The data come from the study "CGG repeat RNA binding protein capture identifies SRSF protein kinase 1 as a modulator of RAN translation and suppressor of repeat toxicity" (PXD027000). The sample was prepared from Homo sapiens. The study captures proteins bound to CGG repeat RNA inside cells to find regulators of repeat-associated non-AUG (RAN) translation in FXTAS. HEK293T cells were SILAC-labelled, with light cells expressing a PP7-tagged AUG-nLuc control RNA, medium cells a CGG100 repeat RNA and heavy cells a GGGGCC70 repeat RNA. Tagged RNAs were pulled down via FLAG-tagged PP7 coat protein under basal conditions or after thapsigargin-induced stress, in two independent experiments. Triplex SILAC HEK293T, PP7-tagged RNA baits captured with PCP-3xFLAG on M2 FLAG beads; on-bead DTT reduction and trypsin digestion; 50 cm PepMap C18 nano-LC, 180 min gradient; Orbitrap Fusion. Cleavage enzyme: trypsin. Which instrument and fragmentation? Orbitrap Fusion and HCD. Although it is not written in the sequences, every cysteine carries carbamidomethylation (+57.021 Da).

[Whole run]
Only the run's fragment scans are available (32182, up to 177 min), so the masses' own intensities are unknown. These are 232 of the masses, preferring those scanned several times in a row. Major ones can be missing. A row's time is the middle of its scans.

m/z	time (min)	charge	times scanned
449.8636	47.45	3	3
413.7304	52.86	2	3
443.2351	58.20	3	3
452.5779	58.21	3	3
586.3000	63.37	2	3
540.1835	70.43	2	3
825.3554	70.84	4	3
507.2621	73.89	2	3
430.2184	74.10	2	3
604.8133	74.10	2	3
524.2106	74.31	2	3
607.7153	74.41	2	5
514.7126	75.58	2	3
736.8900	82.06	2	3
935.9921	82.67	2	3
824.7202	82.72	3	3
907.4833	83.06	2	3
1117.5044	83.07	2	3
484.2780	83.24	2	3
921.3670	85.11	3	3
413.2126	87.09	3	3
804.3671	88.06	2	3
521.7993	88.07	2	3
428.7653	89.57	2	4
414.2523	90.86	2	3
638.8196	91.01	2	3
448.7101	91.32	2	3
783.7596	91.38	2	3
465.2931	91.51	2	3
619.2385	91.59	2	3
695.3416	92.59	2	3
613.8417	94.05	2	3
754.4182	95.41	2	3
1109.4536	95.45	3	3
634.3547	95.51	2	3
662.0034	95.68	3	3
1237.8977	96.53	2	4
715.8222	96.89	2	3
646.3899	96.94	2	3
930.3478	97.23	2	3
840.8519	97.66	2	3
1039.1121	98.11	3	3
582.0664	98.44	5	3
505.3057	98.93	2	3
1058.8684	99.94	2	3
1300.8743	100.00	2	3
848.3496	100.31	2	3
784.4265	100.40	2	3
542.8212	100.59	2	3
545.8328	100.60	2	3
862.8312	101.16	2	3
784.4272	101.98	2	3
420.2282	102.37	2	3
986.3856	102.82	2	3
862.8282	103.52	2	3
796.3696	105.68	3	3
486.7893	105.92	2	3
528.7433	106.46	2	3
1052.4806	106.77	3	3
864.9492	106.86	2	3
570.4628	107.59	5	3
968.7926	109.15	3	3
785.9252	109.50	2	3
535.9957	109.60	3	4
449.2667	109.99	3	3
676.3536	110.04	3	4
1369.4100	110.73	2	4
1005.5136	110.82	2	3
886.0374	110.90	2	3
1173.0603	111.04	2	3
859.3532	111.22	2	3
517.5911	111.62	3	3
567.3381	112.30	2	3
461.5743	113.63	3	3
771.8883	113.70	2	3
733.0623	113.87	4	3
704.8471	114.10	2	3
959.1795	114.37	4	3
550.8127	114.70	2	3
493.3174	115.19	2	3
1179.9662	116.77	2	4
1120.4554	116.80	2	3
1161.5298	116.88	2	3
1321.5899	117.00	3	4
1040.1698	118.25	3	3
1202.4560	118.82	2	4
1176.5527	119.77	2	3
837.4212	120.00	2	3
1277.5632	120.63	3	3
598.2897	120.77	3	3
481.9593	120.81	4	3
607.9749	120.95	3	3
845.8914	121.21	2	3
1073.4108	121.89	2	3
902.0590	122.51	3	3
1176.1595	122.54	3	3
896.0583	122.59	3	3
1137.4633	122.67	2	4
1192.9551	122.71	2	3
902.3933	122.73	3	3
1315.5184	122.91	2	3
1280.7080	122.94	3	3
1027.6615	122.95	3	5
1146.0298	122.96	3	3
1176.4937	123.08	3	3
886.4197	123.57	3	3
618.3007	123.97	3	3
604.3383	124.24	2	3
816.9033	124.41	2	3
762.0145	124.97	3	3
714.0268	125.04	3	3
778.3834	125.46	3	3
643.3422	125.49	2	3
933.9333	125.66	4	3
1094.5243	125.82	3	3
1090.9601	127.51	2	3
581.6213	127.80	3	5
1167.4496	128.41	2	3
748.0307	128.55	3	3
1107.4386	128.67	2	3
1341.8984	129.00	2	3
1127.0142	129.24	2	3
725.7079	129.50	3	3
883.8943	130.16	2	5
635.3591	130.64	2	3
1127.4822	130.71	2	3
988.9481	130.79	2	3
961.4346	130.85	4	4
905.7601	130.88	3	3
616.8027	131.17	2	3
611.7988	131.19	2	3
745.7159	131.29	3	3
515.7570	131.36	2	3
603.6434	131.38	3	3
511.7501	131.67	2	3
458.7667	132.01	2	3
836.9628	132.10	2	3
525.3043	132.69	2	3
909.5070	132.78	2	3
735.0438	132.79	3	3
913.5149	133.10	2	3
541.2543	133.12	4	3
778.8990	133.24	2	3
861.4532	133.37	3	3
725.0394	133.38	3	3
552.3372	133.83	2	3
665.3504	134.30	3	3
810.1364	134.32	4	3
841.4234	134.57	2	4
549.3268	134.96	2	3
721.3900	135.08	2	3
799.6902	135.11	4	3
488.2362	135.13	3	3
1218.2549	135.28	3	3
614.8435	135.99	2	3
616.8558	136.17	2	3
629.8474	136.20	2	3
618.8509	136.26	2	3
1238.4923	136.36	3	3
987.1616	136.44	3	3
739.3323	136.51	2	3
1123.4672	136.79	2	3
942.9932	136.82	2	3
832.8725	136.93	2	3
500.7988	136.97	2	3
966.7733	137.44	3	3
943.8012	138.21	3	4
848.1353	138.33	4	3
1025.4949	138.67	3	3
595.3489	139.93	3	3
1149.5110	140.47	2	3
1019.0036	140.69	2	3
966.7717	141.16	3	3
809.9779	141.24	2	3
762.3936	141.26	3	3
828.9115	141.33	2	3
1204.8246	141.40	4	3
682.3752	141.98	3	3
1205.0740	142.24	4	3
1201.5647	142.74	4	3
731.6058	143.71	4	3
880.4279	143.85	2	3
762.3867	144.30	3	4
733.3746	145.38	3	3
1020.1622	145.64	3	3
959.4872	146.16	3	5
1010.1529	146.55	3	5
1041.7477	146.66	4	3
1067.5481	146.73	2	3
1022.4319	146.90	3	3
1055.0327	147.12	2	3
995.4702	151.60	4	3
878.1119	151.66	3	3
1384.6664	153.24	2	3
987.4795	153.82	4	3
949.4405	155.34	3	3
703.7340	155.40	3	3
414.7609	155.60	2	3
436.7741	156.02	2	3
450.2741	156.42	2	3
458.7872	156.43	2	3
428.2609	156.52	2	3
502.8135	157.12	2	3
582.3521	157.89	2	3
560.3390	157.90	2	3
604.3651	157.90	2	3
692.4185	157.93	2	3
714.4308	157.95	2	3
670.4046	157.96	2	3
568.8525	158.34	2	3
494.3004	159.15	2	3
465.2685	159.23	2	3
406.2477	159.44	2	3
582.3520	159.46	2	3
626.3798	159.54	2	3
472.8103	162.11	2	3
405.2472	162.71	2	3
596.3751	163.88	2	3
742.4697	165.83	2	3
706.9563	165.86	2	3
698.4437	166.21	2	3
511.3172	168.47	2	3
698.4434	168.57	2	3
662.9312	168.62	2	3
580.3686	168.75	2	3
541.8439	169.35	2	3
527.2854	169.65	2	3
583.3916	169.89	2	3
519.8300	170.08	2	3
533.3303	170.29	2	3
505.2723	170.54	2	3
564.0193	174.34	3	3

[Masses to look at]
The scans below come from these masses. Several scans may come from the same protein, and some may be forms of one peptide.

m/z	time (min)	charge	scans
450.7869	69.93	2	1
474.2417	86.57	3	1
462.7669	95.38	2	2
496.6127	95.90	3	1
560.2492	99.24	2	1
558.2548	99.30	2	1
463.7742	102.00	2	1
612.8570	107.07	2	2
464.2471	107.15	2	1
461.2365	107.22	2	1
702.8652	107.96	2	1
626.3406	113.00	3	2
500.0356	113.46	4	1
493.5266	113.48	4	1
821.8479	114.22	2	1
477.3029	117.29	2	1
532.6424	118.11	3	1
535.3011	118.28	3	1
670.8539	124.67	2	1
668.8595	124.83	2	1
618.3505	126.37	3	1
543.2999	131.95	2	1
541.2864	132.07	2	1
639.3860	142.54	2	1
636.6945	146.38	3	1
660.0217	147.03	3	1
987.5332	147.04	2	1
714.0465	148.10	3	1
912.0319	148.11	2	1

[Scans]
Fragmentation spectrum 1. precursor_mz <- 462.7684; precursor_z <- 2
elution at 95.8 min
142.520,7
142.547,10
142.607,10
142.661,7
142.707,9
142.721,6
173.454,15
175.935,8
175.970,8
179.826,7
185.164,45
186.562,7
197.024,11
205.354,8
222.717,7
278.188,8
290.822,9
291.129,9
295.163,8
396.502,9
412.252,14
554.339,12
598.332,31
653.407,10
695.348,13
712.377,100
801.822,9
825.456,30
ID: VINWVQR(+10.01) (0.99)
Protein: Influenza virus NS1A-binding protein (IVNS1ABP, Q9Y6Y0)
Peak identities: 185.164 a2; 412.252 y3; 598.332 y4; 695.348 y5-17; 712.377 y5; 825.456 y6

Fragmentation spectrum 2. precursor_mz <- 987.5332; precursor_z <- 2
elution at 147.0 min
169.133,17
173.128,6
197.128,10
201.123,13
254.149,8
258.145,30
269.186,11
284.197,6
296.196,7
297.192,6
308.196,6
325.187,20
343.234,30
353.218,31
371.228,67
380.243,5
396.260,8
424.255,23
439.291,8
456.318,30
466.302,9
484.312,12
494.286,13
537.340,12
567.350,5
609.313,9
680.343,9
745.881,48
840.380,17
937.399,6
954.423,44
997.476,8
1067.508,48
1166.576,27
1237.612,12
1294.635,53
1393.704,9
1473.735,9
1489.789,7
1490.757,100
ID: ISLGLPVGAVINCADNTGAK(+4.03) (0.99)
Protein: Large ribosomal subunit protein uL14 (RPL23, P62829)
Peak identities: 169.133 int PV-28; 173.128 a2; 197.128 int PV; 201.123 b2; 254.149 int PVG; 258.145 int SLG; 284.197 int LGL; 296.196 b3-18; 325.187 int PVGA; 343.234 a4; 353.218 b4-18; 371.228 b4; 380.243 y4; 424.255 int PVGAV; 456.318 a5; 466.302 b5-18; 484.312 b5; 494.286 y5; 537.340 int PVGAVI; 609.313 y6; 745.881 y15^2+; 840.380 y8; 937.399 y9-17; 954.423 y9; 1067.508 y10; 1166.576 y11; 1237.612 y12; 1294.635 y13; 1393.704 y14; 1473.735 y15-17; 1490.757 y15

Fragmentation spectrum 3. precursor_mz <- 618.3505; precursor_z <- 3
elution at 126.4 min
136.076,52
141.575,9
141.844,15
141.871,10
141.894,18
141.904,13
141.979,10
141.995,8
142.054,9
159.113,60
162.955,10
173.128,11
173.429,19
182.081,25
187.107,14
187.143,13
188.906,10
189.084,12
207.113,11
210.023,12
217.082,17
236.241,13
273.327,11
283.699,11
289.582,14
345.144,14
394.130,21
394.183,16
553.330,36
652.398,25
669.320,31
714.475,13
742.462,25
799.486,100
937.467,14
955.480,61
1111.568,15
ID: LNR(+6.02)LPAAGVGDMVMATVK(+4.03) (0.90)
Protein: Large ribosomal subunit protein uL14 (RPL23, P62829)
Peak identities: 553.330 y5; 652.398 y6; 742.462 b7; 799.486 b8; 937.467 y9-18; 955.480 y9; 1111.568 y11

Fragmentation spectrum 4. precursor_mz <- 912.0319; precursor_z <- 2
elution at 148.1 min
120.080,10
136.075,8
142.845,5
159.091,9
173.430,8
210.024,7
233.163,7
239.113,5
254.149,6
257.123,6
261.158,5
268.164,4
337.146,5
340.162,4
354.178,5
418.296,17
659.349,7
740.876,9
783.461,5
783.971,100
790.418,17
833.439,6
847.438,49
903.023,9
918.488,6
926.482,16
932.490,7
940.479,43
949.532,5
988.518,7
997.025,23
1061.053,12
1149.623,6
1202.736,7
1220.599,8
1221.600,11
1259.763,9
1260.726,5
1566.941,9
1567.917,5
ID: QQPPLGPSSSLLSLPGLK(+4.03) (0.65)
Protein: TBC1 domain family member 10B (TBC1D10B, Q4KMP7), if the peptide is right
Peak identities: 239.113 b2-18; 257.123 b2; 268.164 int PLG; 337.146 b3-17; 354.178 b3; 418.296 y4; 783.971 y16^2+; 903.023 parent-18^2+; 1202.736 y12; 1259.763 y13; 1566.941 y16

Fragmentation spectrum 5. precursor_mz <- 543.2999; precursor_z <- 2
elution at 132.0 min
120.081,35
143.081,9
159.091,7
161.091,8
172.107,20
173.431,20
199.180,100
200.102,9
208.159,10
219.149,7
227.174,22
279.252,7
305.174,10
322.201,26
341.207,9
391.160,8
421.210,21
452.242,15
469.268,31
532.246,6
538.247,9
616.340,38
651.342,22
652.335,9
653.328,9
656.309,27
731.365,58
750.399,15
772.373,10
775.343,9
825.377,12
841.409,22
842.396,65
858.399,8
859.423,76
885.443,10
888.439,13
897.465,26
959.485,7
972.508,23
ID: LLQDFFNGK(+4.03) (0.99)
Protein: Heat shock cognate 71 kDa protein (HSPA8, P11142) (or a close relative)
Peak identities: 120.081 imm(F); 199.180 a2; 208.159 y2; 227.174 b2; 305.174 y3-17; 322.201 y3; 391.160 int QDF; 421.210 y7-18^2+; 469.268 y4; 616.340 y5; 731.365 y6; 841.409 y7-18; 842.396 y7-17; 859.423 y7; 972.508 y8

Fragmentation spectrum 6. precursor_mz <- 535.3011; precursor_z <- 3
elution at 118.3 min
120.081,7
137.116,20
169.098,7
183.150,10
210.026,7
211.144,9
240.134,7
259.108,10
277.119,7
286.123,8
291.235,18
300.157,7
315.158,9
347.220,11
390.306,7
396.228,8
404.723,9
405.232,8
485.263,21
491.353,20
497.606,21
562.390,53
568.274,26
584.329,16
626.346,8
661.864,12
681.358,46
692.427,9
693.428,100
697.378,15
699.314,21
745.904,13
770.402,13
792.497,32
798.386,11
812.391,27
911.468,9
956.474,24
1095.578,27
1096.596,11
ID: LPAAGVGDMVMATVK(+8.01)K(+8.01) (0.99)
Protein: Large ribosomal subunit protein uL14 (RPL23, P62829)
Peak identities: 137.116 y1-18; 169.098 int PA; 183.150 a2; 211.144 b2; 240.134 int PAA; 291.235 y2; 347.220 y6^2+; 390.306 y3; 396.228 int PAAGV; 491.353 y4; 497.606 y15^3+; 562.390 y5; 626.346 y12^2+; 661.864 y13^2+; 681.358 b8; 693.428 y6; 697.378 y14^2+; 745.904 y15^2+; 792.497 y7; 812.391 b9; 911.468 b10; 1095.578 y10

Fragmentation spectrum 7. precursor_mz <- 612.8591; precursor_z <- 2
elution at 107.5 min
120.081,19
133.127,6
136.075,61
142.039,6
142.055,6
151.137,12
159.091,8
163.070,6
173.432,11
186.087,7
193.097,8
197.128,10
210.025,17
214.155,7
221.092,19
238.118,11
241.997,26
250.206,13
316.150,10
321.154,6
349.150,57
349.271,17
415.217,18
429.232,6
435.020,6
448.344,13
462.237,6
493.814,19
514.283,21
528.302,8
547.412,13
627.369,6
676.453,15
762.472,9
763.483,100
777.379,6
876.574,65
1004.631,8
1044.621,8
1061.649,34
ID: YGQISEVVVVK(+4.03) (0.99)
Protein: Cold-inducible RNA-binding protein (CIRBP, Q14011)
Peak identities: 133.127 y1-18; 136.075 imm(Y); 151.137 y1; 186.087 int GQ; 193.097 a2; 221.092 b2; 250.206 y2; 316.150 int SEV; 321.154 a3; 349.150 b3; 349.271 y3; 415.217 int SEVV; 429.232 int ISEV; 448.344 y4; 462.237 b4; 493.814 y9-18^2+; 547.412 y5; 676.453 y6; 763.483 y7; 777.379 b7; 876.574 y8; 1004.631 y9; 1044.621 y10-17; 1061.649 y10

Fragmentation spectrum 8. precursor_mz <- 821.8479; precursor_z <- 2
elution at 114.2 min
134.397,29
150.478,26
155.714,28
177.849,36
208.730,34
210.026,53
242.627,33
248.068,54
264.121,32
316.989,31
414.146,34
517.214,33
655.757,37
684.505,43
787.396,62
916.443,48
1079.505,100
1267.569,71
ID: SCQGMYETMEQLR(+10.01) (0.90)
Protein: TBC1 domain family member 10B (TBC1D10B, Q4KMP7)
Peak identities: 248.068 b2; 787.396 y6; 916.443 y7; 1079.505 y8; 1267.569 y10

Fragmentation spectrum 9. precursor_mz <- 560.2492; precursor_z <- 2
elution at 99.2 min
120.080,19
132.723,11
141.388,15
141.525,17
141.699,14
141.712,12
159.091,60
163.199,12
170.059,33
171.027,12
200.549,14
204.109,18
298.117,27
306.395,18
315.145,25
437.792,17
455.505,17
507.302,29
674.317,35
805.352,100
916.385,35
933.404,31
ID: WQMNPYDR(+10.01) (0.75)
Protein: ATP-dependent RNA helicase DDX1 (DDX1, Q92499), if the peptide is right
Peak identities: 159.091 imm(W); 298.117 b2-17; 315.145 b2; 674.317 y5; 805.352 y6; 916.385 y7-17; 933.404 y7

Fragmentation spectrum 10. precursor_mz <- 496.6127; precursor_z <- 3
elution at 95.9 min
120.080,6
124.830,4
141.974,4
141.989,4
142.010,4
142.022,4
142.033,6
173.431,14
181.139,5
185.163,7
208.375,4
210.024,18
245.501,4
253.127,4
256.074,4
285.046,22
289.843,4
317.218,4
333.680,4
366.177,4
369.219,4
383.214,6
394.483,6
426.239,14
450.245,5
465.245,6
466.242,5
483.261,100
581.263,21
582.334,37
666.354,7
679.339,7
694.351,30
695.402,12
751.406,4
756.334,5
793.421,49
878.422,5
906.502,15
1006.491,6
ID: SQIHDIVLVGGSTR(+6.02) (0.99)
Protein: Heat shock cognate 71 kDa protein (HSPA8, P11142)
Peak identities: 181.139 y1; 366.177 int IHD; 369.219 y3; 426.239 y4; 465.245 y5-18; 466.242 b4; 483.261 y5; 581.263 b5; 582.334 y6; 666.354 a6; 694.351 b6; 793.421 b7; 906.502 b8

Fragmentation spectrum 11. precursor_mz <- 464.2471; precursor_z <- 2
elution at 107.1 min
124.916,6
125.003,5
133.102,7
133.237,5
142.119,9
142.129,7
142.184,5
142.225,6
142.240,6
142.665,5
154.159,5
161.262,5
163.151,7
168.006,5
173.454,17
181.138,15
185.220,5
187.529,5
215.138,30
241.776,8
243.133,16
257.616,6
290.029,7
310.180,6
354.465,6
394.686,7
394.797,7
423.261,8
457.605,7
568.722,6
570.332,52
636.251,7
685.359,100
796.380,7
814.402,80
ID: IEDFLER(+6.02) (0.99)
Protein: Small ribosomal subunit protein uS4 (RPS9, P46781)
Peak identities: 181.138 y1; 215.138 a2; 243.133 b2; 310.180 y2; 423.261 y3; 570.332 y4; 685.359 y5; 814.402 y6

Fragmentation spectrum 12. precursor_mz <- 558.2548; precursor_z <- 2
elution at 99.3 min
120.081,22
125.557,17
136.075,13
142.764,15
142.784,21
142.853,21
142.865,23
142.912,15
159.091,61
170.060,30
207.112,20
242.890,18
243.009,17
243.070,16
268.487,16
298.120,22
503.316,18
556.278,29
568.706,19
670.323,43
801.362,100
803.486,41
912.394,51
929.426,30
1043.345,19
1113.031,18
ID: WQMNPYDR(+6.02) (0.99)
Protein: ATP-dependent RNA helicase DDX1 (DDX1, Q92499)
Peak identities: 136.075 imm(Y); 159.091 imm(W); 298.120 b2-17; 556.278 y4; 670.323 y5; 801.362 y6; 912.394 y7-17; 929.426 y7

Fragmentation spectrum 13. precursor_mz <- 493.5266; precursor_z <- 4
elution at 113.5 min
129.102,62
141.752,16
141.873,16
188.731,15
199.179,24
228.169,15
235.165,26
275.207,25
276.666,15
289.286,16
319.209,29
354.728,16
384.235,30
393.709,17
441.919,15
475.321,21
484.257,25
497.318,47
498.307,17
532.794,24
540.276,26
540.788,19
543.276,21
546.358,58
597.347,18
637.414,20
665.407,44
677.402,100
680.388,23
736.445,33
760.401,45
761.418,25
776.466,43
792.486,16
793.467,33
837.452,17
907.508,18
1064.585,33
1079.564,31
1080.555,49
ID: LNRLPAAGVGDMVMATVKK (0.99)
Protein: Large ribosomal subunit protein uL14 (RPL23, P62829)
Peak identities: 129.102 y1-18; 228.169 int VK; 275.207 y2; 384.235 b3; 475.321 y4; 497.318 b4; 532.794 b11^2+; 540.276 y10^2+; 546.358 y5; 637.414 a6; 665.407 b6; 677.402 y6; 736.445 b7; 776.466 y7; 793.467 b8; 907.508 y8; 1064.585 b11; 1079.564 y10

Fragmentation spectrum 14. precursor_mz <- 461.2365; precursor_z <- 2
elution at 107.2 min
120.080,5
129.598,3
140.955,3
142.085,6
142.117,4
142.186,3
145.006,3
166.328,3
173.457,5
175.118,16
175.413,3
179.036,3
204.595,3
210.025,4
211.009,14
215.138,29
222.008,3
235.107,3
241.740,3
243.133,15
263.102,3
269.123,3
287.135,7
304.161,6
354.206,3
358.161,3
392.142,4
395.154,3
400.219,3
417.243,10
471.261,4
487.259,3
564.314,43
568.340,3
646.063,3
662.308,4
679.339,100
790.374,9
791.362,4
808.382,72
Against scan 11, this peptide measures about 6.02 Da lighter. Shared peaks include that scan's b2. Moved by the same mass: scan 11's y1 to 175.118, y2 to 304.161, y3 to 417.243, y4 to 564.314, y5 to 679.339.
ID: IEDFLER (0.99)
Protein: Small ribosomal subunit protein uS4 (RPS9, P46781)
Peak identities: 120.080 imm(F); 175.118 y1; 215.138 a2; 235.107 int DF-28; 243.133 b2; 263.102 int DF; 287.135 y2-17; 304.161 y2; 358.161 b3; 392.142 int EDF; 400.219 y3-17; 417.243 y3; 564.314 y4; 662.308 y5-17; 679.339 y5; 790.374 y6-18; 791.362 y6-17; 808.382 y6

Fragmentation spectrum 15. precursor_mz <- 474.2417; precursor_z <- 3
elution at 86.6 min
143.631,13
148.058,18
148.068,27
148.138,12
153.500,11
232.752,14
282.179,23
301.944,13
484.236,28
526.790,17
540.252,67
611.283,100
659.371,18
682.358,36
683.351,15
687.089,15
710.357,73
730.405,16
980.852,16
ID: R(+6.02)FDDAVVQSDMK(+4.03) (0.90)
Protein: Heat shock cognate 71 kDa protein (HSPA8, P11142)
Peak identities: 282.179 y2; 484.236 y4; 540.252 b4; 611.283 b5; 682.358 a6; 710.357 b6

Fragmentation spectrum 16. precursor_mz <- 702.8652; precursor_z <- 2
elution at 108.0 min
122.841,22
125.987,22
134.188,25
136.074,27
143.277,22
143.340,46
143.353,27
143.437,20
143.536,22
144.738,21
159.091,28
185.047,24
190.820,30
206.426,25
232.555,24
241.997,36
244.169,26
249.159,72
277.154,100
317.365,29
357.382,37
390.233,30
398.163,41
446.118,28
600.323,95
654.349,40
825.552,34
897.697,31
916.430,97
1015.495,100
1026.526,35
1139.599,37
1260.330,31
ID: LYIVGGSDPYGQK(+8.01) (0.80)
Protein: Influenza virus NS1A-binding protein (IVNS1ABP, Q9Y6Y0), if the peptide is right
Peak identities: 136.074 imm(Y); 249.159 a2; 277.154 b2; 390.233 b3; 600.323 y5; 916.430 y9; 1015.495 y10

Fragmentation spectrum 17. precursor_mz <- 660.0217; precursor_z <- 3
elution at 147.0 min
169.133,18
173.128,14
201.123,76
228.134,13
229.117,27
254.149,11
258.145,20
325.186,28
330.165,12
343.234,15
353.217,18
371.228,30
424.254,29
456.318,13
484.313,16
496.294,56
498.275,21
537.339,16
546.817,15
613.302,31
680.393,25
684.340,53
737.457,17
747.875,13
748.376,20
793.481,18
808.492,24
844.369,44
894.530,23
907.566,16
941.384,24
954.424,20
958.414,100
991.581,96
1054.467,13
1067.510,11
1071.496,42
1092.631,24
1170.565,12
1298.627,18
Relative to scan 2, this peptide measures about 3.99 Da heavier. The peaks in common include scan 2's b2, b4 and b5. Shifted by that mass: scan 2's y5 to 498.275, y6 to 613.302, y8 to 844.369, y9 to 958.414, y10 to 1071.496.
ID: ISLGLPVGAVINCADNTGAK(+8.01) (0.99)
Protein: Large ribosomal subunit protein uL14 (RPL23, P62829)
Peak identities: 173.128 a2; 201.123 b2; 228.134 int IN; 254.149 int PVG; 258.145 int SLG; 325.186 int PVGA; 343.234 a4; 353.217 b4-18; 371.228 b4; 424.254 int PVGAV; 456.318 a5; 484.313 b5; 498.275 y5; 537.339 int PVGAVI; 613.302 y6; 684.340 y7; 737.457 b8; 747.875 y15^2+; 748.376 y15^2+ isotope; 808.492 b9; 844.369 y8; 907.566 b10; 941.384 y9-17; 958.414 y9; 1054.467 y10-17; 1071.496 y10; 1170.565 y11; 1298.627 y13

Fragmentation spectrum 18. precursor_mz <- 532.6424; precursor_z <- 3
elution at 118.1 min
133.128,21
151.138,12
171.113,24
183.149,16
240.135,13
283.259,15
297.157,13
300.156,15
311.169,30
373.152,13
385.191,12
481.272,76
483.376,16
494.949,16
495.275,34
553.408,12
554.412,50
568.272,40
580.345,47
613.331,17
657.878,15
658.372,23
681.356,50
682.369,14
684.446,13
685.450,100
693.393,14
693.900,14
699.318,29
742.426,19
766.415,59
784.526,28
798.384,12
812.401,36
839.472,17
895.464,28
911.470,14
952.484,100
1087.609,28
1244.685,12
Relative to scan 6, the neutral mass is about 7.98 Da lighter. Shared peaks include scan 6's b8, b9 and b10. Moved by the same mass: scan 6's y2 to 283.259, y4 to 483.376, y5 to 554.412, y6 to 685.450, y7 to 784.526.
ID: LPAAGVGDMVMATVK(+4.03)K(+4.03) (0.99)
Protein: Large ribosomal subunit protein uL14 (RPL23, P62829)
Peak identities: 133.128 y1-18; 151.138 y1; 183.149 a2; 240.135 int PAA; 283.259 y2; 297.157 int PAAG; 483.376 y4; 494.949 y15^3+; 554.412 y5; 657.878 y13^2+; 681.356 b8; 685.450 y6; 693.393 y14^2+; 693.900 y14^2+ isotope; 784.526 y7; 812.401 b9; 911.470 b10; 1087.609 y10

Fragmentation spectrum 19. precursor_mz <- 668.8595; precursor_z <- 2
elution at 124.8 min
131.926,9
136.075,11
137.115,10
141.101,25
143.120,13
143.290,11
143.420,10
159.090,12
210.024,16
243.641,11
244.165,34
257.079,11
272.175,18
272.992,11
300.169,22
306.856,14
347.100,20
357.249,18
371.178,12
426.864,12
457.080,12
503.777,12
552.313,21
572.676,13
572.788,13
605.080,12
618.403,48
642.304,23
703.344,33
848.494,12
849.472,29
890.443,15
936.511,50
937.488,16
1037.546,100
ID: LWTSCAPLNIR(+6.02) (0.85)
Protein: Influenza virus NS1A-binding protein (IVNS1ABP, Q9Y6Y0)
Peak identities: 159.090 imm(W); 272.175 a2; 300.169 b2; 618.403 y5; 849.472 y7; 936.511 y8; 1037.546 y9

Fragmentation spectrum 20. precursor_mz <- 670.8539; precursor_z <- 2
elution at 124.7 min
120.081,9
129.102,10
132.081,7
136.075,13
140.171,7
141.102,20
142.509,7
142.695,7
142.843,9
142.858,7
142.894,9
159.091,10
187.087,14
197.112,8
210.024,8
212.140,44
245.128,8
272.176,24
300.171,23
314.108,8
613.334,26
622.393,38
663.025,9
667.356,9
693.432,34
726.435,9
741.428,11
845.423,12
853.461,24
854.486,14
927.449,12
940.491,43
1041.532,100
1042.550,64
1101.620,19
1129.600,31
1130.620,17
Against scan 19, the neutral mass is about 3.99 Da heavier. The peaks in common include that scan's b2. Shifted by that mass: scan 19's y5 to 622.393, y7 to 853.461, y8 to 940.491, y9 to 1041.532.
ID: LWTSCAPLNIR(+10.01) (0.99)
Protein: Influenza virus NS1A-binding protein (IVNS1ABP, Q9Y6Y0)
Peak identities: 159.091 imm(W); 272.176 a2; 300.171 b2; 622.393 y5; 693.432 y6; 853.461 y7; 940.491 y8; 1041.532 y9

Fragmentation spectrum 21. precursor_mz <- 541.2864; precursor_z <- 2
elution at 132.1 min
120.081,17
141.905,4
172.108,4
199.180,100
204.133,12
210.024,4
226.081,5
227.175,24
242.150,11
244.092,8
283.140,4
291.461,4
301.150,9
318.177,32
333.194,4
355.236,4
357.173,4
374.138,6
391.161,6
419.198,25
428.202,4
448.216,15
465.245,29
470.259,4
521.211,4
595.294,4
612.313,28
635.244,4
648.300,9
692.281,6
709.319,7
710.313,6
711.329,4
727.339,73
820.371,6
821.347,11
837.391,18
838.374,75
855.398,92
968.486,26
Compared with scan 5, the neutral mass is about 4.03 Da lighter. Recurring here: that scan's b2. Shifted by that mass: scan 5's y2 to 204.133, y3 to 318.177, y4 to 465.245, y5 to 612.313, y6 to 727.339.
ID: LLQDFFNGK (0.99)
Protein: Heat shock cognate 71 kDa protein (HSPA8, P11142) (or a close relative)
Peak identities: 120.081 imm(F); 199.180 a2; 204.133 y2; 227.175 b2; 242.150 int LQ; 244.092 int QD; 301.150 y3-17; 318.177 y3; 355.236 b3; 391.161 int QDF; 419.198 y7-18^2+; 428.202 y7^2+; 448.216 y4-17; 465.245 y4; 470.259 b4; 612.313 y5; 710.313 y6-17; 727.339 y6; 837.391 y7-18; 838.374 y7-17; 855.398 y7; 968.486 y8

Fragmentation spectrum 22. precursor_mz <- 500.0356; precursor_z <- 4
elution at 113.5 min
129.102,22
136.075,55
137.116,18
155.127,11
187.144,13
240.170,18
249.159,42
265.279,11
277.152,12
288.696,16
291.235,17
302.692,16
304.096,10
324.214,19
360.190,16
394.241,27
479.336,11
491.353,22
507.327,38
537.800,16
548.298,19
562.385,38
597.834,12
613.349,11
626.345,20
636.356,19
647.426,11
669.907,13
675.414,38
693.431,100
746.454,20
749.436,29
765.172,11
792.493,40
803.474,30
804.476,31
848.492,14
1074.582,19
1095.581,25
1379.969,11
Against scan 6, this peptide measures about 393.23 Da heavier. The peaks in common include that scan's y2, y4, y5, y6, y7, y10 and y12^2+. Shifted by that mass: that scan's b8 to 1074.582 (b11 here).
ID: LNR(+10.01)LPAAGVGDMVMATVK(+8.01)K(+8.01) (0.99)
Protein: Large ribosomal subunit protein uL14 (RPL23, P62829)
Peak identities: 137.116 y1-18; 155.127 y1; 187.144 y3-17^2+; 291.235 y2; 302.692 b5^2+; 304.096 int GDM; 394.241 b3; 491.353 y4; 507.327 b4; 537.800 b11^2+; 548.298 y10^2+; 562.385 y5; 597.834 y11^2+; 626.345 y12^2+; 647.426 a6; 675.414 b6; 693.431 y6; 746.454 b7; 792.493 y7; 803.474 b8; 804.476 b8 isotope; 1074.582 b11; 1095.581 y10

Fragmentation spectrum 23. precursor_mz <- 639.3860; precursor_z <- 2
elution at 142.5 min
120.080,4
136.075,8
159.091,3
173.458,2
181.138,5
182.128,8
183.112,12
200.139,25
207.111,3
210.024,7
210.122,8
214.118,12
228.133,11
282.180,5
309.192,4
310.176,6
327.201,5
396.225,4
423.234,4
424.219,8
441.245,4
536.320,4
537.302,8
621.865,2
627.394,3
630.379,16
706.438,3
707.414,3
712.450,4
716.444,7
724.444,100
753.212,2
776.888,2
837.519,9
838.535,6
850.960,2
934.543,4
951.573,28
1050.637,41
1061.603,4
ID: QVVNIPSFIVR(+6.02) (0.99)
Protein: Small ribosomal subunit protein uS4 (RPS9, P46781)
Peak identities: 120.080 imm(F); 181.138 y1; 200.139 a2; 210.122 b2-18; 214.118 int VN; 228.133 b2; 309.192 b3-18; 310.176 b3-17; 327.201 b3; 423.234 b4-18; 424.219 b4-17; 441.245 b4; 536.320 b5-18; 537.302 b5-17; 627.394 y5; 630.379 parent-18^2+; 706.438 y6-18; 707.414 y6-17; 724.444 y6; 837.519 y7; 934.543 y8-17; 951.573 y8; 1050.637 y9

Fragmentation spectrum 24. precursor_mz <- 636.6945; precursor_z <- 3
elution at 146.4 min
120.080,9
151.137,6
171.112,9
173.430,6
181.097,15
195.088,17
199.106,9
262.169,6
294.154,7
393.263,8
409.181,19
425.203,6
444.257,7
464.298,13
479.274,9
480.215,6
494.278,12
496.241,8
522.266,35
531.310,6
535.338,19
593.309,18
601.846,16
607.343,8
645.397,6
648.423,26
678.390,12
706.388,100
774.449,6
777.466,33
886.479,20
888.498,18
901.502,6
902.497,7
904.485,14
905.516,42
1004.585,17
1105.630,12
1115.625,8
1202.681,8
ID: GHVDILAPTVQELAALEK(+4.03) (0.99)
Protein: ATP-dependent RNA helicase DDX1 (DDX1, Q92499)
Peak identities: 151.137 y1; 171.112 int PT-28; 181.097 int PT-18; 195.088 b2; 199.106 int PT; 262.169 y2-18; 294.154 b3; 393.263 y3; 409.181 b4; 444.257 y8-18^2+; 464.298 y4; 494.278 y9-17^2+; 522.266 b5; 535.338 y5; 601.846 y11^2+; 648.423 y6; 678.390 a7; 706.388 b7; 777.466 y7; 886.479 b9-18; 888.498 y8-17; 904.485 b9; 905.516 y8; 1004.585 y9; 1105.630 y10; 1202.681 y11

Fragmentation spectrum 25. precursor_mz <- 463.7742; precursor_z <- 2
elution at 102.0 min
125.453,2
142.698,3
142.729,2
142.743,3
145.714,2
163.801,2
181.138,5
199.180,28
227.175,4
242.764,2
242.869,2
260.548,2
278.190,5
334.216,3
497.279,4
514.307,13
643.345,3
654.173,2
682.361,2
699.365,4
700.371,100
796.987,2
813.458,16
ID: LIGEYGLR(+6.02) (0.99)
Protein: Small ribosomal subunit protein uS4 (RPS9, P46781)
Peak identities: 181.138 y1; 199.180 a2; 227.175 b2; 334.216 y3-17; 497.279 y4-17; 514.307 y4; 643.345 y5; 682.361 y6-18; 700.371 y6; 813.458 y7

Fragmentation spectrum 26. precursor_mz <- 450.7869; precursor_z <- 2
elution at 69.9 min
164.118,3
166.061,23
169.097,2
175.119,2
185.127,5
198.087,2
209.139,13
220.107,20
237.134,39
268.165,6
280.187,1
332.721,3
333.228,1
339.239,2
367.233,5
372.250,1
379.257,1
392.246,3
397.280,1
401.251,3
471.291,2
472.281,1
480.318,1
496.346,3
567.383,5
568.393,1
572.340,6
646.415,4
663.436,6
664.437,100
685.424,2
ID: VHPAVVIR(+10.01) (0.99)
Protein: Large ribosomal subunit protein uL14 (RPL23, P62829)
Peak identities: 169.097 int PA; 185.127 y1; 209.139 a2; 237.134 b2; 268.165 int PAV; 332.721 y6^2+; 367.233 int PAVV; 397.280 y3; 401.251 y7^2+; 480.318 int PAVVI; 496.346 y4; 567.383 y5; 664.437 y6

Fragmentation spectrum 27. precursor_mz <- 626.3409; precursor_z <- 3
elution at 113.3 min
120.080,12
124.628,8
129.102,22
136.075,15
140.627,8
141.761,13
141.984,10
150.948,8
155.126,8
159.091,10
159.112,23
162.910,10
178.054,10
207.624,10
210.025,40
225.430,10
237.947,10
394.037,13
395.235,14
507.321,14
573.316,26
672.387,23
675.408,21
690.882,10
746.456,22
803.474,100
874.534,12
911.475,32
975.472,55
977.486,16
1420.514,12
Relative to scan 22, the neutral mass is about 120.11 Da lighter. Shared peaks include that scan's b4, b6, b7, b8 and y1. Moved by the same mass: that scan's y6 to 573.316 (y5 here), y7 to 672.387 (y6 here), y10 to 975.472 (y9 here).
ID: LNR(+10.01)LPAAGVGDMVM(+15.99)ATVK(+8.01) (0.90)
Protein: Large ribosomal subunit protein uL14 (RPL23, P62829)
Peak identities: 155.126 y1; 507.321 b4; 573.316 y5; 672.387 y6; 675.408 b6; 746.456 b7; 803.474 b8; 911.475 y9-64; 975.472 y9

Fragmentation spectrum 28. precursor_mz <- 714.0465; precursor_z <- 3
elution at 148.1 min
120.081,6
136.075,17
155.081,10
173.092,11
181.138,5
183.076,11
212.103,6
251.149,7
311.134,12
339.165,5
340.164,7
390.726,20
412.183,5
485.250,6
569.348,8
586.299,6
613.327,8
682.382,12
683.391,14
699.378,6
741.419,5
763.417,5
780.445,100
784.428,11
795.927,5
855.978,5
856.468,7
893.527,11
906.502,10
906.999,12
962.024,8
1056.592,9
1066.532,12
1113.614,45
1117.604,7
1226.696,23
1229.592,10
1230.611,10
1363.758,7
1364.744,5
ID: EAQTSFLHLGYLPNQLFR(+6.02) (0.99)
Protein: ATP-dependent RNA helicase DDX1 (DDX1, Q92499)
Peak identities: 120.081 imm(F); 136.075 imm(Y); 173.092 a2; 181.138 y1; 183.076 b2-18; 212.103 int PN; 251.149 int LH; 311.134 b3-18; 340.164 int PNQ; 390.726 y6^2+; 412.183 b4-18; 485.250 int SFLH; 569.348 y4; 682.382 y11^2+; 683.391 y5; 763.417 y6-17; 780.445 y6; 855.978 y14^2+; 893.527 y7; 906.502 y15^2+; 906.999 y15^2+ isotope; 962.024 y16-17^2+; 1056.592 y8; 1066.532 b10-18; 1113.614 y9; 1226.696 y10; 1229.592 b11-18; 1363.758 y11

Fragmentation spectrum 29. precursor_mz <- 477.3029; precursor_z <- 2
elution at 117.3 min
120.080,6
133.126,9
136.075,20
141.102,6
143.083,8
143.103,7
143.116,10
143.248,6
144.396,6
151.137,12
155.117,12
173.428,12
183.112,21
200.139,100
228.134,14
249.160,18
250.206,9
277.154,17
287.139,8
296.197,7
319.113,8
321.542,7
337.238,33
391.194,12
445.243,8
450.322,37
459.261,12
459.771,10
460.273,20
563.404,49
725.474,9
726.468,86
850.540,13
ID: NLYIISVK(+4.03) (0.99)
Protein: Large ribosomal subunit protein uL14 (RPL23, P62829)
Peak identities: 133.126 y1-18; 136.075 imm(Y); 151.137 y1; 200.139 a2; 228.134 b2; 249.160 int LY-28; 250.206 y2; 277.154 int LY; 337.238 y3; 391.194 b3; 450.322 y4; 563.404 y5; 726.468 y6

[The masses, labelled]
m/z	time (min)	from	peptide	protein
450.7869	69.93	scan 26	VHPAVVIR(+10.01)	RPL23
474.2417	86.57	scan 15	R(+6.02)FDDAVVQSDMK(+4.03)	HSPA8
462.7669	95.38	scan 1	VINWVQR(+10.01)	IVNS1ABP
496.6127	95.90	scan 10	SQIHDIVLVGGSTR(+6.02)	HSPA8
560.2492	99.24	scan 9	WQMNPYDR(+10.01) (uncertain)	DDX1, if the peptide is right
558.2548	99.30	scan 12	WQMNPYDR(+6.02)	DDX1
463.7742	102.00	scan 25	LIGEYGLR(+6.02)	RPS9
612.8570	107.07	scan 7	YGQISEVVVVK(+4.03)	CIRBP
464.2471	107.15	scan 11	IEDFLER(+6.02)	RPS9
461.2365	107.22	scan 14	IEDFLER	RPS9
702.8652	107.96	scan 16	LYIVGGSDPYGQK(+8.01) (uncertain)	IVNS1ABP, if the peptide is right
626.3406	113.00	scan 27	LNR(+10.01)LPAAGVGDMVM(+15.99)ATVK(+8.01)	RPL23
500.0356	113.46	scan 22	LNR(+10.01)LPAAGVGDMVMATVK(+8.01)K(+8.01)	RPL23
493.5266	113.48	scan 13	LNRLPAAGVGDMVMATVKK	RPL23
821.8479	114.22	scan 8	SCQGMYETMEQLR(+10.01)	TBC1D10B
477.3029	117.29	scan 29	NLYIISVK(+4.03)	RPL23
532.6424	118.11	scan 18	LPAAGVGDMVMATVK(+4.03)K(+4.03)	RPL23
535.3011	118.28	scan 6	LPAAGVGDMVMATVK(+8.01)K(+8.01)	RPL23
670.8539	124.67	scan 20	LWTSCAPLNIR(+10.01)	IVNS1ABP
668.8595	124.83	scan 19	LWTSCAPLNIR(+6.02)	IVNS1ABP
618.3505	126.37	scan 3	LNR(+6.02)LPAAGVGDMVMATVK(+4.03)	RPL23
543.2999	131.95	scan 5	LLQDFFNGK(+4.03)	HSPA8 (or a close relative)
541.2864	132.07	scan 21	LLQDFFNGK	HSPA8 (or a close relative)
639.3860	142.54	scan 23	QVVNIPSFIVR(+6.02)	RPS9
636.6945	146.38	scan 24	GHVDILAPTVQELAALEK(+4.03)	DDX1
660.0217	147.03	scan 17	ISLGLPVGAVINCADNTGAK(+8.01)	RPL23
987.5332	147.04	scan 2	ISLGLPVGAVINCADNTGAK(+4.03)	RPL23
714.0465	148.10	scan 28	EAQTSFLHLGYLPNQLFR(+6.02)	DDX1
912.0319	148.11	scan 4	QQPPLGPSSSLLSLPGLK(+4.03) (uncertain)	TBC1D10B, if the peptide is right

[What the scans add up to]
- Scans 1, 19 and 20: 2 peptides of Influenza virus NS1A-binding protein (IVNS1ABP, Q9Y6Y0). These scans cover residues 198-204 and 491-501 of its 642 residues. Scan 16 may belong here too.
- Scans 2, 3, 6, 13, 17, 18, 22, 26, 27 and 29: 6 peptides of Large ribosomal subunit protein uL14 (RPL23, P62829). These scans cover residues 16-43, 49-67 and 76-83 of its 140 residues.
- Scans 5, 10, 15 and 21: 3 peptides of Heat shock cognate 71 kDa protein (HSPA8, P11142). These scans cover residues 77-88, 329-342 and 349-357 of its 646 residues. 1 of the peptides could also come from a close relative.
- Scans 11, 14, 23 and 25: 3 peptides of Small ribosomal subunit protein uS4 (RPS9, P46781). These scans cover residues 31-38, 102-108 and 140-150 of its 194 residues.
- Scans 12, 24 and 28: 3 peptides of ATP-dependent RNA helicase DDX1 (DDX1, Q92499). These scans cover residues 91-98 and 703-738 of its 740 residues. Scan 9 may belong here too.